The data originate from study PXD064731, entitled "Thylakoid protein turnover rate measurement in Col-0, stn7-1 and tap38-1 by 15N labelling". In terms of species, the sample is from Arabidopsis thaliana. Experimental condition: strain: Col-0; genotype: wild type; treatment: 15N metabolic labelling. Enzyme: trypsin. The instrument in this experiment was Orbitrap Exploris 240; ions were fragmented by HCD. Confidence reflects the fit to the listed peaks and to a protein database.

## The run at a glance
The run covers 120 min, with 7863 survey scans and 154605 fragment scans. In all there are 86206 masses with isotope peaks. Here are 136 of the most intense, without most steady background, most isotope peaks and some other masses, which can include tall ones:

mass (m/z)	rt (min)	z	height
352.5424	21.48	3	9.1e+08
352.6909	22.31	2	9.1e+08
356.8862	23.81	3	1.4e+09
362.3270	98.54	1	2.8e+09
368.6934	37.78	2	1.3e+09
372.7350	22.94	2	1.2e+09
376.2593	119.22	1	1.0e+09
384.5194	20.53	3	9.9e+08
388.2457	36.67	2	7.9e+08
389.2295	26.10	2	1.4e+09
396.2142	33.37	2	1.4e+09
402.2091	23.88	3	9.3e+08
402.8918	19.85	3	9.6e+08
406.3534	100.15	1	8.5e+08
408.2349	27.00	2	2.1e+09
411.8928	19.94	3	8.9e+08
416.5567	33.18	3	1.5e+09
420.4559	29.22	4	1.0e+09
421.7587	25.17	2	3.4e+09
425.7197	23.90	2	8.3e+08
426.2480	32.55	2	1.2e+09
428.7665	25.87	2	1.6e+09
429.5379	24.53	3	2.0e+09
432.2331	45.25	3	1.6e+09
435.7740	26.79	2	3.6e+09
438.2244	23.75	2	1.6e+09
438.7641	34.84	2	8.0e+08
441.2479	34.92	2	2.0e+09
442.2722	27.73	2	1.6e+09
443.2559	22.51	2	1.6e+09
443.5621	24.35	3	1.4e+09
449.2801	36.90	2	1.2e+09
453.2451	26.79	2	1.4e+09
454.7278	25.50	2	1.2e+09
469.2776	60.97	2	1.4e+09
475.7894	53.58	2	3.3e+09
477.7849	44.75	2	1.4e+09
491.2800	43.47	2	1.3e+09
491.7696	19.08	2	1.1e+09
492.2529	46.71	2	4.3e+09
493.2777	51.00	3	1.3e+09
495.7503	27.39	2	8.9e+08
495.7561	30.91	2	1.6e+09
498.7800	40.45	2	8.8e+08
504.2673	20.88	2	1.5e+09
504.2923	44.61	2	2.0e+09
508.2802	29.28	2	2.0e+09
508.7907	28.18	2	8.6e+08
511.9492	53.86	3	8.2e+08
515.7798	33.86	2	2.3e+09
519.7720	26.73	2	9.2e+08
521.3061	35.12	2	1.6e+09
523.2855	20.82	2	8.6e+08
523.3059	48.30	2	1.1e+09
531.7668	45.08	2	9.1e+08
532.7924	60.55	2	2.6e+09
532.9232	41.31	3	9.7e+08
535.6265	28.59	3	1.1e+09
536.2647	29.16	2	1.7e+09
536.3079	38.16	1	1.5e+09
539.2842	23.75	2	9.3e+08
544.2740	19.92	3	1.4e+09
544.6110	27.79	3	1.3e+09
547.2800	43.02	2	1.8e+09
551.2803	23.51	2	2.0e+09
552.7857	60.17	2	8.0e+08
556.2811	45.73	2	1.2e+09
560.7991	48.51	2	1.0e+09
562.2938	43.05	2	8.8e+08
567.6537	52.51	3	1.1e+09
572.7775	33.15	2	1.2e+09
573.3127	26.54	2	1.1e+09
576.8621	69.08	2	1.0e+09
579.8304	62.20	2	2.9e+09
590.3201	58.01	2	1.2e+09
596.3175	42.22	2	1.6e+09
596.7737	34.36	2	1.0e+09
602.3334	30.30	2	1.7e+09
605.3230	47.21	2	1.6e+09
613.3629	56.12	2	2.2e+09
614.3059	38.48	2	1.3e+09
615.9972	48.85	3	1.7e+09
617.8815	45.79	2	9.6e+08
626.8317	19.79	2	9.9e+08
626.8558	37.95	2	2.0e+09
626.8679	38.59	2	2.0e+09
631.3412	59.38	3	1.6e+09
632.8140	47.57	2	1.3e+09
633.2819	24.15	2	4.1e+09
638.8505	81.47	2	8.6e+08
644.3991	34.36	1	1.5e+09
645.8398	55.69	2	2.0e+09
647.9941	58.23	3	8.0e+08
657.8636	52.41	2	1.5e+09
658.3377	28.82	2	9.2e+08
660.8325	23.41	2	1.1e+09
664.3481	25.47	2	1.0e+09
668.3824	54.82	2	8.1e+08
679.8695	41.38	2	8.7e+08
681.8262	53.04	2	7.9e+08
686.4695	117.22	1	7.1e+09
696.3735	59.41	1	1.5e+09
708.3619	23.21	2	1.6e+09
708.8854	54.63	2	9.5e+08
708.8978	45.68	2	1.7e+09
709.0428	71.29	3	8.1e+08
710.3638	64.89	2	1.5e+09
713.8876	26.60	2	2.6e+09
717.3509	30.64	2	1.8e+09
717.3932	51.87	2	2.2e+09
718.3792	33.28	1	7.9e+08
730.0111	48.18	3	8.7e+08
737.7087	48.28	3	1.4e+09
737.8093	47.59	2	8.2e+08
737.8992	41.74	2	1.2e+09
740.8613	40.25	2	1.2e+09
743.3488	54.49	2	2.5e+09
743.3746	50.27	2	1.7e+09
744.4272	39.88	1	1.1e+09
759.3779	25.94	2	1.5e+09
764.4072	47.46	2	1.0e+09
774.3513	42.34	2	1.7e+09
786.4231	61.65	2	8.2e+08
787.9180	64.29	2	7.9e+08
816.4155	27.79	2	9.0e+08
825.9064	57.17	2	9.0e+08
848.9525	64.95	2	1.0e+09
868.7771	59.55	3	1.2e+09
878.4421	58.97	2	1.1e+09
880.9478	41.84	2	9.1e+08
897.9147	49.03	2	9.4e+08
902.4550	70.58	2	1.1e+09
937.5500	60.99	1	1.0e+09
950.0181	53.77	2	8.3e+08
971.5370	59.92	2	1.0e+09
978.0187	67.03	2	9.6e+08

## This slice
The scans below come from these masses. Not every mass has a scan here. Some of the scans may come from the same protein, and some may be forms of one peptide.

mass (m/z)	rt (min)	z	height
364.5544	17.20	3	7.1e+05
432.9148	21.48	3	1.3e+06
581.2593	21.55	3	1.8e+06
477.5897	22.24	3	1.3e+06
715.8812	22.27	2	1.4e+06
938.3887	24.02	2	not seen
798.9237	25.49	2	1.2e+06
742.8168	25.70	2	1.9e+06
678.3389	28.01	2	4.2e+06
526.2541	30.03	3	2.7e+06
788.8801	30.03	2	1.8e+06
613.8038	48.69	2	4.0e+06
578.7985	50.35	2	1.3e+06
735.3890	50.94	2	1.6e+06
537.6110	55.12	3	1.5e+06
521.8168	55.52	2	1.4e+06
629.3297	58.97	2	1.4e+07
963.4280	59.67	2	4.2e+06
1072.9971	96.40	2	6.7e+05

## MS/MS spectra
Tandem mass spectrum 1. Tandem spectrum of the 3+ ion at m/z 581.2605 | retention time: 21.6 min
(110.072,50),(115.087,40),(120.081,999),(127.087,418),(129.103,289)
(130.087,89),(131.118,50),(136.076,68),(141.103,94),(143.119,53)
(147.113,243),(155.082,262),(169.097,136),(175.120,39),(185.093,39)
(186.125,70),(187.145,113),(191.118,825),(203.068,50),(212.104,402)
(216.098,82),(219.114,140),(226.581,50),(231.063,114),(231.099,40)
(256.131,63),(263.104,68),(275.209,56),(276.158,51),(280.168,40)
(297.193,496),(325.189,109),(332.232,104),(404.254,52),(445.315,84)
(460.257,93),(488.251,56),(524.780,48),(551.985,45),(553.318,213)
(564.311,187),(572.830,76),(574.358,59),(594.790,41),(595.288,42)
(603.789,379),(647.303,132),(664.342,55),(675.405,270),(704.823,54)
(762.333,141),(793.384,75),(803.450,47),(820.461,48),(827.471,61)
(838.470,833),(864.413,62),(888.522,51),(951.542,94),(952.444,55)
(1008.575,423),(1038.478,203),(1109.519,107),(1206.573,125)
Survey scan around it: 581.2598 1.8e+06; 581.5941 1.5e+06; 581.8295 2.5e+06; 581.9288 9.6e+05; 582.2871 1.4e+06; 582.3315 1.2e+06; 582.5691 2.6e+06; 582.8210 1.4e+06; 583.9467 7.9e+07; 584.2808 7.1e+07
Matches:
1) AFDDSPASSAEMEKEK (secure)
Protein: Serine protease SPPA, chloroplastic (SPPA, Q9C9C0)
Fragment ions:
147.113 y1
276.158 y2
404.254 y3
664.342 y5
793.384 y6
864.413 y7
1038.478 y9
1109.519 y10
1206.573 y11
603.789 y11(2+)
647.303 y12(2+)
704.823 y13(2+)
762.333 y14(2+)
219.114 b2
129.103 y1-H2O
130.087 y1-NH3
594.790 y11-H2O(2+)
191.118 a2
256.131 internal SPA
120.081 imm(F)
595.288 y11-H2O(2+) isotope

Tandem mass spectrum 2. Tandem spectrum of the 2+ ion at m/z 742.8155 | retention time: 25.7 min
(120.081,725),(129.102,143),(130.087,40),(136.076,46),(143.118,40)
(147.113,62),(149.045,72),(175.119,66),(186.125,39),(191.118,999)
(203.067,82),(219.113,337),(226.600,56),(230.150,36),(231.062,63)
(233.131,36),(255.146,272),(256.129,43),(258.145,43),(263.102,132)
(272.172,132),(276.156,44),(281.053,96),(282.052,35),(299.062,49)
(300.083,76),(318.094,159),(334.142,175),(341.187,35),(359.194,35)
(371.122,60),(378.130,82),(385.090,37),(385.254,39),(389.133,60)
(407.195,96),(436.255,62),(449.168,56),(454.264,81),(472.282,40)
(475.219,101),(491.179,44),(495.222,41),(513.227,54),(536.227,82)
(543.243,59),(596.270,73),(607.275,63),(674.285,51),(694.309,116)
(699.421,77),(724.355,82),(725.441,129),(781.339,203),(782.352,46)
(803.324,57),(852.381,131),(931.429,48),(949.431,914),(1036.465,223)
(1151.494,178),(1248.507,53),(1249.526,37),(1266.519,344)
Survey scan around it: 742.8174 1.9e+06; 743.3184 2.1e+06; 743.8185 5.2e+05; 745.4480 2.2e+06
Compared with scan 1, the neutral mass is about 257.14 Da lighter. Recurring here: scan 1's b2, y1 and y2. Moved by the same mass: scan 1's y5 to 407.195 (y3 here), y7 to 607.275 (y5 here), y9 to 781.339 (y7 here), y10 to 852.381 (y8 here), y11 to 949.431 (y9 here).
Matches:
1) AFDDSPASSAEMEK (secure)
Protein: Serine protease SPPA, chloroplastic (SPPA, Q9C9C0)
Fragment ions:
147.113 y1
276.156 y2
407.195 y3
607.275 y5
694.309 y6
781.339 y7
852.381 y8
949.431 y9
475.219 y9(2+)
1036.465 y10
1151.494 y11
1266.519 y12
219.113 b2
334.142 b3
449.168 b4
129.102 y1-H2O
130.087 y1-NH3
258.145 y2-H2O
931.429 y9-H2O
1248.507 y12-H2O
191.118 a2
203.067 internal DS
231.062 internal DD
256.129 internal SPA
263.102 internal FD
300.083 internal DDS-H2O
318.094 internal DDS
378.130 internal FDD
543.243 internal PASSAE
120.081 imm(F)

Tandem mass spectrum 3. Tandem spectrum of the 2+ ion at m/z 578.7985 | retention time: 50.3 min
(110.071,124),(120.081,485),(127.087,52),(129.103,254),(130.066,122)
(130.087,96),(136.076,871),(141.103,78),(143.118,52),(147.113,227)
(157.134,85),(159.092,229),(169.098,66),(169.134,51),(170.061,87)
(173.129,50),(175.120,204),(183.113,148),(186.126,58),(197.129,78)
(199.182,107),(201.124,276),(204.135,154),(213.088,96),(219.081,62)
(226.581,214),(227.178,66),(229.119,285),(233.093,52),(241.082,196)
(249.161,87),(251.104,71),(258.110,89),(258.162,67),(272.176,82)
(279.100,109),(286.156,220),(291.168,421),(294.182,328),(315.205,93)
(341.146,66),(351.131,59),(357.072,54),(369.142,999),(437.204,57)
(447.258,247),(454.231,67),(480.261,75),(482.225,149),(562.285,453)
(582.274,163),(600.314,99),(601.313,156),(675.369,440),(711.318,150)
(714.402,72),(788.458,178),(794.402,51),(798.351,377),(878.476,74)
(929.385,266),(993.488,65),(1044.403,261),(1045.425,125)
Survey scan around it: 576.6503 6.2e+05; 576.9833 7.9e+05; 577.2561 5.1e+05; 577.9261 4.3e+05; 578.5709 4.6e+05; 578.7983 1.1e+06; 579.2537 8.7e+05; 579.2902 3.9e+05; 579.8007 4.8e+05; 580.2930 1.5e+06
Matches:
1) (-17.03)-QEQLLDGVSGK (secure)
Protein: Serine protease SPPA, chloroplastic (SPPA, Q9C9C0)
Fragment ions:
147.113 y1
204.135 y2
291.168 y3
447.258 y5
562.285 y6
675.369 y7
788.458 y8
241.082 b2
369.142 b3
482.225 b4
129.103 y1-H2O
130.087 y1-NH3
186.126 y2-H2O
351.131 b3-H2O
213.088 a2
341.146 a3
454.231 a4
Likely co-fragmented peptide: LDMSEFMER, charge 2, m/z 579.25; its peaks: y1 175.120, b2 229.119, y4 582.274, y5 711.318, y6 798.351, y7 929.385

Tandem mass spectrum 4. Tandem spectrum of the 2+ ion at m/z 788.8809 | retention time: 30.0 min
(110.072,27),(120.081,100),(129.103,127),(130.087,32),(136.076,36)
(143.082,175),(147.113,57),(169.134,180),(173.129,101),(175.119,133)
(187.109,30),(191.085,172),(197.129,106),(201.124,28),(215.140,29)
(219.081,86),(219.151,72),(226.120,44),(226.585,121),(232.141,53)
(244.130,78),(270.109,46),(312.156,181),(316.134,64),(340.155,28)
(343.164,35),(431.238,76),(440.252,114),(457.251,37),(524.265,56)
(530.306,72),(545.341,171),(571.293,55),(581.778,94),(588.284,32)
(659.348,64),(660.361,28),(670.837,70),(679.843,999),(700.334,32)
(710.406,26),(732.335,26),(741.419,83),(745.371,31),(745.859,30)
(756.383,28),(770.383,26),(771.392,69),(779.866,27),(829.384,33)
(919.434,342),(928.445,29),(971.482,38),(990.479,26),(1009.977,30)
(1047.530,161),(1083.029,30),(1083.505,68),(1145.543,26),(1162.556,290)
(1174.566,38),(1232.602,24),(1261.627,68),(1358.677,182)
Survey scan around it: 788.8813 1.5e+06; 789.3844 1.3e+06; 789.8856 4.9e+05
Matches:
1) SMPVDKMEEVAQGR (secure)
Protein: Serine protease SPPA, chloroplastic (SPPA, Q9C9C0)
Fragment ions:
175.119 y1
232.141 y2
431.238 y4
530.306 y5
659.348 y6
919.434 y8
1047.530 y9
524.265 y9(2+)
1162.556 y10
581.778 y10(2+)
1261.627 y11
1358.677 y12
679.843 y12(2+)
219.081 b2
316.134 b3
770.383 y7-H2O
670.837 y12-H2O(2+)
191.085 a2
169.134 internal PV-CO
197.129 internal PV
244.130 internal DK
312.156 internal PVD
440.252 internal PVDK
571.293 internal PVDKM
700.334 internal PVDKME

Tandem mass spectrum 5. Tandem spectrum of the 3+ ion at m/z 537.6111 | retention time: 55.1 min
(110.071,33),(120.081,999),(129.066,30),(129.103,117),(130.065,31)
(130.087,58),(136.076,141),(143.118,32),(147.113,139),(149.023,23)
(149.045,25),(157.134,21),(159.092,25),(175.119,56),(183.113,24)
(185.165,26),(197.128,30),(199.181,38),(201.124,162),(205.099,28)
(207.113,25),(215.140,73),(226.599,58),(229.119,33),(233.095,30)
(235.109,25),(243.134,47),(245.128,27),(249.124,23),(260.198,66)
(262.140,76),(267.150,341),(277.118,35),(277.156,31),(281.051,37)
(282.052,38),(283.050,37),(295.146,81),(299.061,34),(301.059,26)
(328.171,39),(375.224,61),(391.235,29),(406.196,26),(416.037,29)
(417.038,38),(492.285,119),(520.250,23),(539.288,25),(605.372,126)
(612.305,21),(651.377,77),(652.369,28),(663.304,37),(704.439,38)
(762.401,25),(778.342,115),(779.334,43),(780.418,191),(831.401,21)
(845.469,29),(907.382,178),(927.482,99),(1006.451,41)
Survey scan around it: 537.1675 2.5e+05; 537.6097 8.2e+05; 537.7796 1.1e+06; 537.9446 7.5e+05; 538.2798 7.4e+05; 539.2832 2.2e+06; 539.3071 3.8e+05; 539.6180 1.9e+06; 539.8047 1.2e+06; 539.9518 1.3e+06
Matches:
1) DIRYDDEVITMLK (secure)
Protein: Serine protease SPPA, chloroplastic (SPPA, Q9C9C0)
Fragment ions:
147.113 y1
260.198 y2
391.235 y3
492.285 y4
605.372 y5
704.439 y6
229.119 b2
663.304 b5
778.342 b6
907.382 b7
1006.451 b8
129.103 y1-H2O
130.087 y1-NH3
201.124 a2
136.076 imm(Y)
Likely co-fragmented peptide: FFEIYLDK, charge 2, m/z 537.78; its peaks: y2 262.140, b2 295.146, y3 375.224, y5 651.377, y6 780.418, y7 927.482

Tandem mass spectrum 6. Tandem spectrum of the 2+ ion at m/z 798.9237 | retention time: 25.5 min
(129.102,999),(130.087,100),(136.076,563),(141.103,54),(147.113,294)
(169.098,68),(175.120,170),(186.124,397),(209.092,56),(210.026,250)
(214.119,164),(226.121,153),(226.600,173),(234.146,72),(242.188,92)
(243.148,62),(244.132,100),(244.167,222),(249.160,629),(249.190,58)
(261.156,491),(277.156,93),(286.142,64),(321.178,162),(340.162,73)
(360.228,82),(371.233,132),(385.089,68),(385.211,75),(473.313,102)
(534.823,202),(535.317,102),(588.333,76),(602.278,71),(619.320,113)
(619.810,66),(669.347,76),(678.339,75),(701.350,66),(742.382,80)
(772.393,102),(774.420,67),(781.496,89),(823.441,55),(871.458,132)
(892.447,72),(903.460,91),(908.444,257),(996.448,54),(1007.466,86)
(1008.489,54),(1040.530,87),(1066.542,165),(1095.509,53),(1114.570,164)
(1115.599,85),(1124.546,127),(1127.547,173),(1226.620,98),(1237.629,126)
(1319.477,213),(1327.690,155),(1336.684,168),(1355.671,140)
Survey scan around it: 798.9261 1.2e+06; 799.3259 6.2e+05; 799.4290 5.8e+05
Matches:
1) IKEVSHEWDLVNK (secure)
Protein: Heat shock protein 90-2 (HSP90-2, P55737) (or a close relative)
Fragment ions:
147.113 y1
261.156 y2
360.228 y3
473.313 y4
588.333 y5
774.420 y6
903.460 y7
1040.530 y8
1127.547 y9
1226.620 y10
1355.671 y11
678.339 y11(2+)
742.382 y12(2+)
242.188 b2
371.233 b3
823.441 b7
1124.546 b9
1237.629 b10
619.320 b10(2+)
1336.684 b11
129.102 y1-H2O
130.087 y1-NH3
243.148 y2-H2O
244.132 y2-NH3

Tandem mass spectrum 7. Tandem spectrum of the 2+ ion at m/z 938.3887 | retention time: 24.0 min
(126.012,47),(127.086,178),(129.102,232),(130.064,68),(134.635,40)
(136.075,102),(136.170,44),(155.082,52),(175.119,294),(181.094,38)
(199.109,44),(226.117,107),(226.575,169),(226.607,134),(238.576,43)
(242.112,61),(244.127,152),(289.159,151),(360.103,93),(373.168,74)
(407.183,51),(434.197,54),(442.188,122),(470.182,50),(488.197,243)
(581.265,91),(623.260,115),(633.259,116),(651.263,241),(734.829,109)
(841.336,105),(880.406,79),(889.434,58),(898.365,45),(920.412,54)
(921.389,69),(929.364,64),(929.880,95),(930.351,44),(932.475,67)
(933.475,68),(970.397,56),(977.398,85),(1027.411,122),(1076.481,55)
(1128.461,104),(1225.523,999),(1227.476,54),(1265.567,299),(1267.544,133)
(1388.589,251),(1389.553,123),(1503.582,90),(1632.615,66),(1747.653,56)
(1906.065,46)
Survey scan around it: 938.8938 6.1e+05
Matches:
1) KDEDYPTGEMEYENR (secure)
Protein: Serine protease SPPA, chloroplastic (SPPA, Q9C9C0)
Fragment ions:
175.119 y1
289.159 y2
581.265 y4
841.336 y6
970.397 y7
1027.411 y8
1128.461 y9
1225.523 y10
1388.589 y11
1503.582 y12
1747.653 y14
244.127 b2
373.168 b3
488.197 b4
651.263 b5
226.117 b2-H2O
470.182 b4-H2O
633.259 b5-H2O
623.260 a5
929.880 precursor-NH3(2+)
360.103 internal DED
136.075 imm(Y)

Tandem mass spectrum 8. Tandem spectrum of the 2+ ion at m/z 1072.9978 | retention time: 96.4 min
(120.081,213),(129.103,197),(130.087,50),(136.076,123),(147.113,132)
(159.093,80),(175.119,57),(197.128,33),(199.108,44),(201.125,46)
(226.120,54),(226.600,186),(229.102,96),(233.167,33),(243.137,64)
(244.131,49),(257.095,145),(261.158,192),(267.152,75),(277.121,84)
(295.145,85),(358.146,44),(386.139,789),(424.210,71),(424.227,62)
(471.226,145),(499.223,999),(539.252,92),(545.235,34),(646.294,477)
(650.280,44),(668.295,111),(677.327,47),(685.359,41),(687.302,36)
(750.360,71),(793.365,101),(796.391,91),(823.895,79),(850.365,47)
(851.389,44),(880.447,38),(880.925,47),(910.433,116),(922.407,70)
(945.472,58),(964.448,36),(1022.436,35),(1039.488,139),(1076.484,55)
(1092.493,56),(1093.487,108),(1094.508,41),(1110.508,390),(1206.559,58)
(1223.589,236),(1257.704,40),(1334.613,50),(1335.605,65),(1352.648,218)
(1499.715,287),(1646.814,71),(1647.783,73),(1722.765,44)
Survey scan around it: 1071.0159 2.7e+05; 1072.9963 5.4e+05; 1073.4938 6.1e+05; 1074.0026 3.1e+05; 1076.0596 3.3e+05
Matches:
1) C(+39.99)LELFFEIAENKEDYNK (favoured)
Protein: Heat shock protein 90-2 (HSP90-2, P55737) (or a close relative), if the peptide is right
Fragment ions:
147.113 y1
261.158 y2
424.227 y3
539.252 y4
668.295 y5
796.391 y6
910.433 y7
1039.488 y8
1110.508 y9
1223.589 y10
1352.648 y11
1499.715 y12
750.360 y12(2+)
823.895 y13(2+)
880.447 y14(2+)
257.095 b2
386.139 b3
499.223 b4
646.294 b5
793.365 b6
922.407 b7
129.103 y1-H2O
130.087 y1-NH3
244.131 y2-NH3
650.280 y5-H2O
1022.436 y8-NH3
1092.493 y9-H2O
1093.487 y9-NH3
1206.559 y10-NH3
1334.613 y11-H2O
1335.605 y11-NH3
229.102 a2
358.146 a3
243.137 internal LE
267.152 internal FF-CO
277.121 internal FE
295.145 internal FF
120.081 imm(F)
136.076 imm(Y)

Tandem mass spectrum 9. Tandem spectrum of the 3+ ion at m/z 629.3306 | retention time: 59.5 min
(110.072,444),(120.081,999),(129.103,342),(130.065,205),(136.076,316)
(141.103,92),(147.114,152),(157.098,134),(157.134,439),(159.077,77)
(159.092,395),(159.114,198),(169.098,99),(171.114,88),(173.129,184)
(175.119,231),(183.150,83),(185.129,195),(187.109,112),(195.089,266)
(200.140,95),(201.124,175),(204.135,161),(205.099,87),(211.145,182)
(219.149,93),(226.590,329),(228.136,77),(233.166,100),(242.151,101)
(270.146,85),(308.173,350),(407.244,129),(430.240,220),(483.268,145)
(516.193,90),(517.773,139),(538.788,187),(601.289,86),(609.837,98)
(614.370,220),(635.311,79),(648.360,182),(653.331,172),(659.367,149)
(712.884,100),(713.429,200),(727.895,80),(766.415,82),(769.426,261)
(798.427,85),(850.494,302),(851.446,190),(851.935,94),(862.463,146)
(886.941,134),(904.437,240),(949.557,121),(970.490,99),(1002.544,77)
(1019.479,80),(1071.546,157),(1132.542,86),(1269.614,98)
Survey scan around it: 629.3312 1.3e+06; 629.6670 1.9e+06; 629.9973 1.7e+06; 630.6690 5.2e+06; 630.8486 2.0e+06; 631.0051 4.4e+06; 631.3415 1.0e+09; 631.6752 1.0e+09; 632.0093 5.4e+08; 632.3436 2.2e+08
Matches:
1) IAGVYLHIDPLSC(+57.02)GWGK (secure)
Protein: Serine protease SPPA, chloroplastic (SPPA, Q9C9C0)
Fragment ions:
147.114 y1
204.135 y2
904.437 y8
1019.479 y9
1132.542 y10
1269.614 y11
635.311 y11(2+)
886.941 y16(2+)
185.129 b2
242.151 b3
129.103 y1-H2O
187.109 y2-NH3
157.134 a2
228.136 internal AGV
110.072 imm(H)
136.076 imm(Y)
159.092 imm(W)

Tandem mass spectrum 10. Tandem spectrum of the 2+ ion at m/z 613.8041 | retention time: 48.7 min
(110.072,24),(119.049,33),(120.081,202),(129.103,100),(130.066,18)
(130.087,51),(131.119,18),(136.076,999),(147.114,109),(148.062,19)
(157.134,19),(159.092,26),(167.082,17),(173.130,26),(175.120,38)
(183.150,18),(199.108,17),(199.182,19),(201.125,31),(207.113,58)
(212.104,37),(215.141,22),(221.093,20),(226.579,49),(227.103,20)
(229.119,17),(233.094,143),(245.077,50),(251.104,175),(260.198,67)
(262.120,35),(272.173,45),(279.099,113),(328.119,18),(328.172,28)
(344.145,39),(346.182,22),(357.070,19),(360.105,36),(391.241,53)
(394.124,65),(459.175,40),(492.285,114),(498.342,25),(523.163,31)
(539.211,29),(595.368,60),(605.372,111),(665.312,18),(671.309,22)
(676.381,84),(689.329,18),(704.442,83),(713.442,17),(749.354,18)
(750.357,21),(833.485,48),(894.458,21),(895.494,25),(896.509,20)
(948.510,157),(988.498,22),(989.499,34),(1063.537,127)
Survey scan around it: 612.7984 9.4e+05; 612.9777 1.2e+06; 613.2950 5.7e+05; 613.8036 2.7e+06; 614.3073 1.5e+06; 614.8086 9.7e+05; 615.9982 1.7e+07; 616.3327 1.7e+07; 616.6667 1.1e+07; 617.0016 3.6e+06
Relative to scan 5, the neutral mass is about 384.22 Da lighter. Recurring here: scan 5's y1, y2, y3, y4, y5 and y6. Moved by the same mass: scan 5's b6 to 394.124 (b3 here).
Matches:
1) YDDEVITMLK (secure)
Protein: Serine protease SPPA, chloroplastic (SPPA, Q9C9C0)
Fragment ions:
147.114 y1
260.198 y2
391.241 y3
492.285 y4
605.372 y5
704.442 y6
833.485 y7
948.510 y8
1063.537 y9
279.099 b2
394.124 b3
129.103 y1-H2O
130.087 y1-NH3
251.104 a2
201.125 internal EV-CO
215.141 internal IT
229.119 internal EV
245.077 internal DE
328.172 internal ITM-H2O
344.145 internal DEV
346.182 internal ITM
360.105 internal DDE
459.175 internal DDEV
136.076 imm(Y)

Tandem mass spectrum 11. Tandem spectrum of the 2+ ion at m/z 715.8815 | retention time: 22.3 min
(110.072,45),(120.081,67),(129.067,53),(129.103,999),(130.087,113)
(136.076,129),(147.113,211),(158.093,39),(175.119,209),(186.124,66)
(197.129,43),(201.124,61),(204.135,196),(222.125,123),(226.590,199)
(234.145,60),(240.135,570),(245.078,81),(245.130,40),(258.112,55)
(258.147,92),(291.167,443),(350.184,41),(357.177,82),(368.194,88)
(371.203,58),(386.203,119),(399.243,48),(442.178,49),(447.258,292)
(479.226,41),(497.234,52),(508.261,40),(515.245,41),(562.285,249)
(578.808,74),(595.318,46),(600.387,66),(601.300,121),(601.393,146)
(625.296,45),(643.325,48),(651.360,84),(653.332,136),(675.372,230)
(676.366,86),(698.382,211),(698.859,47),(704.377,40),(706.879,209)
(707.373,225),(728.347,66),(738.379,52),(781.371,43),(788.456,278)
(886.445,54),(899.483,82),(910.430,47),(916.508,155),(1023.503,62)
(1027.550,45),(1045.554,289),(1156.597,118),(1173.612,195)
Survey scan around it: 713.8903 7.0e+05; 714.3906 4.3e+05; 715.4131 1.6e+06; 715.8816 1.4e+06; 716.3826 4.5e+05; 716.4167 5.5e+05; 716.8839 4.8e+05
Against scan 3, the neutral mass is about 274.17 Da heavier. Shared peaks include that scan's y1, y2, y3, y5, y6, y7 and y8. Moved by the same mass: that scan's b2 to 515.245 (b4 here).
Matches:
1) EKQEQLLDGVSGK (secure)
Protein: Serine protease SPPA, chloroplastic (SPPA, Q9C9C0)
Fragment ions:
147.113 y1
204.135 y2
291.167 y3
447.258 y5
562.285 y6
675.372 y7
788.456 y8
916.508 y9
1045.554 y10
1173.612 y11
651.360 y12(2+)
258.147 b2
386.203 b3
515.245 b4
129.103 y1-H2O
130.087 y1-NH3
186.124 y2-H2O
899.483 y9-NH3
1027.550 y10-H2O
1156.597 y11-NH3
240.135 b2-H2O
368.194 b3-H2O
497.234 b4-H2O
625.296 b5-H2O
738.379 b6-H2O
1023.503 b9-H2O
706.879 precursor-H2O(2+)
707.373 precursor-NH3(2+)

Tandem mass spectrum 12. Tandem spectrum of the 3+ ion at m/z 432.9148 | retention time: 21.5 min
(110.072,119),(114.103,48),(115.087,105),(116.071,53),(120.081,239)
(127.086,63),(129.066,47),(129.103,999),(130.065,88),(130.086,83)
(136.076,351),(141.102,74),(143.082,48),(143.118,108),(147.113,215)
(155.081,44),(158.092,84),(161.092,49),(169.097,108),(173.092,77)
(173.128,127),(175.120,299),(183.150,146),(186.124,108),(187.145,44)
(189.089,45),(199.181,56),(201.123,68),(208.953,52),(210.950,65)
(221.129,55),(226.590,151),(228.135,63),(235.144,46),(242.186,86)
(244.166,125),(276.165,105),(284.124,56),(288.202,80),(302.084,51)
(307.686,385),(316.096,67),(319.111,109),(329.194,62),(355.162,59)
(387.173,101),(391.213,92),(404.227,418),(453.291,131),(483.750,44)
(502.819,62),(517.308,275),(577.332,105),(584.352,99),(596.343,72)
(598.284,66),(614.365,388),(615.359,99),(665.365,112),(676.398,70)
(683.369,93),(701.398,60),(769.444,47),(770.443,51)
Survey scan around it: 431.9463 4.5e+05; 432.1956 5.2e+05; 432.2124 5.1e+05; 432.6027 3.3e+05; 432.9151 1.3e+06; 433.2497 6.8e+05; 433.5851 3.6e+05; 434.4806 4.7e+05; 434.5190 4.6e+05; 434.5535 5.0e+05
Matches:
1) LKAPADSPLQTR (secure)
Protein: Lon N-terminal domain-containing protein (At1g35340, A0A654EGZ9)
Fragment ions:
175.120 y1
276.165 y2
404.227 y3
517.308 y4
614.365 y5
307.686 y5(2+)
701.398 y6
242.186 b2
596.343 b6
683.369 b7
158.092 y1-NH3
483.750 y9-H2O(2+)
665.365 b7-H2O
284.124 internal PAD
355.162 internal APAD

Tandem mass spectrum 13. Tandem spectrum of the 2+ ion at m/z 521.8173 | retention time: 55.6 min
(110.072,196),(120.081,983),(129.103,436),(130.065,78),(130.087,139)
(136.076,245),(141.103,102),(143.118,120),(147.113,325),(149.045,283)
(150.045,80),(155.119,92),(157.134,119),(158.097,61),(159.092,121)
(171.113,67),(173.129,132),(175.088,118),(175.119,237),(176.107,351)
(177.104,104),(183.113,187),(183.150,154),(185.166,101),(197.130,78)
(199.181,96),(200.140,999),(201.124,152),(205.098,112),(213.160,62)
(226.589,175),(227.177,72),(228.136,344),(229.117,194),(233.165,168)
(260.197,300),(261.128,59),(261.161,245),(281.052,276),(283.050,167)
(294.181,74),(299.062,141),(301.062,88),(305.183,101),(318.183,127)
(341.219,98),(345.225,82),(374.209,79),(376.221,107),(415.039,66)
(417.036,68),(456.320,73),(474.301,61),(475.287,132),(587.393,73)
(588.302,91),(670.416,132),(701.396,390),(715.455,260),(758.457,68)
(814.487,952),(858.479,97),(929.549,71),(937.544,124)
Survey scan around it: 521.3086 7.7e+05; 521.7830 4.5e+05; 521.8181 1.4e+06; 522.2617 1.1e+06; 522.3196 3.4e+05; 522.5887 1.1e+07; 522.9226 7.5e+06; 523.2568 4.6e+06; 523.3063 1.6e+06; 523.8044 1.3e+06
Matches:
1) LDVGALVSIR (probable)
Protein: Lon N-terminal domain-containing protein (At1g35340, A0A654EGZ9)
Fragment ions:
175.119 y1
474.301 y4
587.393 y5
715.455 y7
929.549 y9
229.117 b2
201.124 a2
Likely co-fragmented peptide: KVITLDMGLLVAGTK, charge 3, m/z 520.31; its peaks: y1 147.113, y3 305.183, y4 376.221, y5 475.287, b6 670.416, b8 858.479

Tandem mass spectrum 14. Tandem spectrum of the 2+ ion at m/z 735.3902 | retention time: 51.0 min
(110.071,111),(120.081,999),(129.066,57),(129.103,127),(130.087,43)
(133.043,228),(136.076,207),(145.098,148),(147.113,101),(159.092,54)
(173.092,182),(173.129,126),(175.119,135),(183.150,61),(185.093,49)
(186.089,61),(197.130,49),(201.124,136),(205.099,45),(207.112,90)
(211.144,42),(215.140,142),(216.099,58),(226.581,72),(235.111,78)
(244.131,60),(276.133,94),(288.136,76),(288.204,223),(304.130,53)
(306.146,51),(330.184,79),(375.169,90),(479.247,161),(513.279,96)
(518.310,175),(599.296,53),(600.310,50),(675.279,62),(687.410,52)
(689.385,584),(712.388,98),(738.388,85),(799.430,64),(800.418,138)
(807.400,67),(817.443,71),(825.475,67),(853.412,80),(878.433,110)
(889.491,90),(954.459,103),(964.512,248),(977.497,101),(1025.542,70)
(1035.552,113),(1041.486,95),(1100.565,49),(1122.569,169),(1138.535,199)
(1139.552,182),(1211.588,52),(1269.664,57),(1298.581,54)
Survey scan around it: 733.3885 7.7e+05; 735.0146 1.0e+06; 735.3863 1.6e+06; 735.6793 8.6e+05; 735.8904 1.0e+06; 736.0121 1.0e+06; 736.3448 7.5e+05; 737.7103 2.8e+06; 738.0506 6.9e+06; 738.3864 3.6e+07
Matches:
1) LSFSAFQPISGSTK (secure)
Protein: Lon N-terminal domain-containing protein (At1g35340, A0A654EGZ9)
Fragment ions:
147.113 y1
479.247 y5
689.385 y7
817.443 y8
964.512 y9
1035.552 y10
201.124 b2
129.103 y1-H2O
130.087 y1-NH3
799.430 y8-H2O
800.418 y8-NH3
330.184 b3-H2O
173.129 a2
183.150 internal PI-CO
211.144 internal PI
276.133 internal FQ
288.136 internal FSA-H2O
306.146 internal FSA
120.081 imm(F)

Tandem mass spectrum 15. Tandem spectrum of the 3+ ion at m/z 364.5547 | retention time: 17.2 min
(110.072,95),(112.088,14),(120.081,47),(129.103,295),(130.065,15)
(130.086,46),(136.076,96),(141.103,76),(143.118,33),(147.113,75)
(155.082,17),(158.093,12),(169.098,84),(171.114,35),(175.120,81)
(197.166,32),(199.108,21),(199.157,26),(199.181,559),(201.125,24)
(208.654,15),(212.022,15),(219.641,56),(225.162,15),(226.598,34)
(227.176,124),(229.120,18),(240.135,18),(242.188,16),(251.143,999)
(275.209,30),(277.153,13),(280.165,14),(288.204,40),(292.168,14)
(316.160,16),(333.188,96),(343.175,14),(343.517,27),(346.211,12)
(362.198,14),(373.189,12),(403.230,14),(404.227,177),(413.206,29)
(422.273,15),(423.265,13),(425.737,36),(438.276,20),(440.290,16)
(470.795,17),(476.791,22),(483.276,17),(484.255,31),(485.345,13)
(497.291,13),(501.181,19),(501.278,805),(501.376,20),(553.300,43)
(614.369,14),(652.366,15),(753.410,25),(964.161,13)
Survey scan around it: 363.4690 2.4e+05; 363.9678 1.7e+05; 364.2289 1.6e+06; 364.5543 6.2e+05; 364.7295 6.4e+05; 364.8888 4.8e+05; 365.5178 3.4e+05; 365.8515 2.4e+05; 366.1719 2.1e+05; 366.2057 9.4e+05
Matches:
1) KLPTVDYKK (probable)
Protein: Serine protease SPPA, chloroplastic (SPPA, Q9C9C0)
Fragment ions:
147.113 y1
275.209 y2
438.276 y3
219.641 y3(2+)
553.300 y4
277.153 y4(2+)
652.366 y5
753.410 y6
425.737 y7(2+)
242.188 b2
440.290 b4
129.103 y1-H2O
130.086 y1-NH3
225.162 b2-NH3
422.273 b4-H2O
423.265 b4-NH3
136.076 imm(Y)

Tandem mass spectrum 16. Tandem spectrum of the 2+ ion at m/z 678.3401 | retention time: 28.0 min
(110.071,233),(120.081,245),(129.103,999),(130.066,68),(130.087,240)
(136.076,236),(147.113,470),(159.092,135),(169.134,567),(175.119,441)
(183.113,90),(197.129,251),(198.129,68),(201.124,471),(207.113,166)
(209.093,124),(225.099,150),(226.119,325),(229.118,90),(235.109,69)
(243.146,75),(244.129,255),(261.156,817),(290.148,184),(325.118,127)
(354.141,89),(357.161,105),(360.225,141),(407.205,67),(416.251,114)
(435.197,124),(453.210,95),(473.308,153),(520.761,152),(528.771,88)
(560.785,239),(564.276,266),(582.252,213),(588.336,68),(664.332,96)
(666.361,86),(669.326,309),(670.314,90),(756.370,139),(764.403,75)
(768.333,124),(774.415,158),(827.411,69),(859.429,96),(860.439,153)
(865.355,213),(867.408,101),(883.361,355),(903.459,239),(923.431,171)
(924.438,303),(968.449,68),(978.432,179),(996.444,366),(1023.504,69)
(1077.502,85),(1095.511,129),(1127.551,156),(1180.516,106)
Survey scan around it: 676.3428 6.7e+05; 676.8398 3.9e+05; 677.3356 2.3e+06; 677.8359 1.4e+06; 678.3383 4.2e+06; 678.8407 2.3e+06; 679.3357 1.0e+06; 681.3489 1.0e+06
Compared with scan 6, the neutral mass is about 241.17 Da lighter. The peaks in common include that scan's y1, y2, y3, y4, y5, y6, y7 and y9. Shifted by that mass: that scan's b9 to 883.361 (b7 here), b10 to 996.444 (b8 here), b11 to 1095.511 (b9 here).
Matches:
1) EVSHEWDLVNK (secure)
Protein: Heat shock protein 90-2 (HSP90-2, P55737) (or a close relative)
Fragment ions:
147.113 y1
261.156 y2
360.225 y3
473.308 y4
588.336 y5
774.415 y6
903.459 y7
520.761 y8(2+)
1127.551 y9
564.276 y9(2+)
229.118 b2
453.210 b4
582.252 b5
768.333 b6
883.361 b7
996.444 b8
1095.511 b9
129.103 y1-H2O
130.087 y1-NH3
243.146 y2-H2O
244.129 y2-NH3
435.197 b4-H2O
865.355 b7-H2O
978.432 b8-H2O
1077.502 b9-H2O
201.124 a2
968.449 a8
669.326 precursor-H2O(2+)
225.099 internal SH
354.141 internal SHE
110.071 imm(H)
159.092 imm(W)

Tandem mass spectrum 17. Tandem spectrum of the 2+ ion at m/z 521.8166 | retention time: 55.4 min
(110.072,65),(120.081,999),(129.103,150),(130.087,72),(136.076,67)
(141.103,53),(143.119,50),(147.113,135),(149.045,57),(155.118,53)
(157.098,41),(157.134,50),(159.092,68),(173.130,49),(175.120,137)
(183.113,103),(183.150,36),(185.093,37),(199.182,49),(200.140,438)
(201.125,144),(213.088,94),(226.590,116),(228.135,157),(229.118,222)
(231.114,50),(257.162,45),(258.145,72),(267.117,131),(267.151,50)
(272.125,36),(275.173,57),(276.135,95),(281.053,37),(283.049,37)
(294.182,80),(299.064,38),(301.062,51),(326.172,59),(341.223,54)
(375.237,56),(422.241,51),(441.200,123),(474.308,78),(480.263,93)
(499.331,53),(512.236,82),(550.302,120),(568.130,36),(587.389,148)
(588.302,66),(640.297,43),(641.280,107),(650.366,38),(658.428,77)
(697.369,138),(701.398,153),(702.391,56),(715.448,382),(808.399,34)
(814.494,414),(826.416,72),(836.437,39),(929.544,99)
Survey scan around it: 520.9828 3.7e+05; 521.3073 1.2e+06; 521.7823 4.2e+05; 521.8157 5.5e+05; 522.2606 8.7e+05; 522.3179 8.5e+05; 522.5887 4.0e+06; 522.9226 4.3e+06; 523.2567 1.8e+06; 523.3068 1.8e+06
The same precursor as scan 13 and at about the same time. Recurring here: that scan's b2, y1, y4, y5, y7 and y9.
Matches:
1) LDVGALVSIR (secure)
Protein: Lon N-terminal domain-containing protein (At1g35340, A0A654EGZ9)
Fragment ions:
175.120 y1
375.237 y3
474.308 y4
587.389 y5
658.428 y6
715.448 y7
929.544 y9
229.118 b2
201.125 a2

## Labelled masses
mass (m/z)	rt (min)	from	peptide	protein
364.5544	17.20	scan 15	KLPTVDYKK	SPPA
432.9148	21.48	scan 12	LKAPADSPLQTR	Lon N-terminal domain-containing protein (A0A654EGZ9)
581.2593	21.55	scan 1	AFDDSPASSAEMEKEK	SPPA
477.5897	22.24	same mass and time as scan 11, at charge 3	EKQEQLLDGVSGK	SPPA
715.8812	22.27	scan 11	EKQEQLLDGVSGK	SPPA
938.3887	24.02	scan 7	KDEDYPTGEMEYENR	SPPA
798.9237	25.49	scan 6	IKEVSHEWDLVNK	HSP90-2 (or a close relative)
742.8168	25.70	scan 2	AFDDSPASSAEMEK	SPPA
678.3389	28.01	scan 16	EVSHEWDLVNK	HSP90-2 (or a close relative)
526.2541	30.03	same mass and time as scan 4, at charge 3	SMPVDKMEEVAQGR	SPPA
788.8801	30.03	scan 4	SMPVDKMEEVAQGR	SPPA
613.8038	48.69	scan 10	YDDEVITMLK	SPPA
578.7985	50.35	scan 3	(-17.03)-QEQLLDGVSGK	SPPA
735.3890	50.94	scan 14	LSFSAFQPISGSTK	Lon N-terminal domain-containing protein (A0A654EGZ9)
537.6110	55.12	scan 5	DIRYDDEVITMLK	SPPA
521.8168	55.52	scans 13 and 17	LDVGALVSIR	Lon N-terminal domain-containing protein (A0A654EGZ9)
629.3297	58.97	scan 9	IAGVYLHIDPLSC(+57.02)GWGK	SPPA
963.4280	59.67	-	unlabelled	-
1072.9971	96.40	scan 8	C(+39.99)LELFFEIAENKEDYNK (uncertain)	HSP90-2 (or a close relative), if the peptide is right

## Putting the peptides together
- Scans 1, 2, 3, 4, 5, 7, 9, 10, 11 and 15: 10 peptides of Serine protease SPPA, chloroplastic (SPPA, Q9C9C0). These scans cover residues 60-101, 166-182, 328-340, 350-358 and 550-563 of its 677 residues.
- Scans 6 and 16: 2 peptides of Heat shock protein 90-2 (HSP90-2, P55737). These scans cover residues 251-263 of its 699 residues. Each could also come from a close relative. Scan 8 may belong here too.
- Scans 12, 13, 14 and 17: 3 peptides of Lon N-terminal domain-containing protein (At1g35340, A0A654EGZ9). These scans cover residues 149-158, 215-226 and 254-267 of its 316 residues.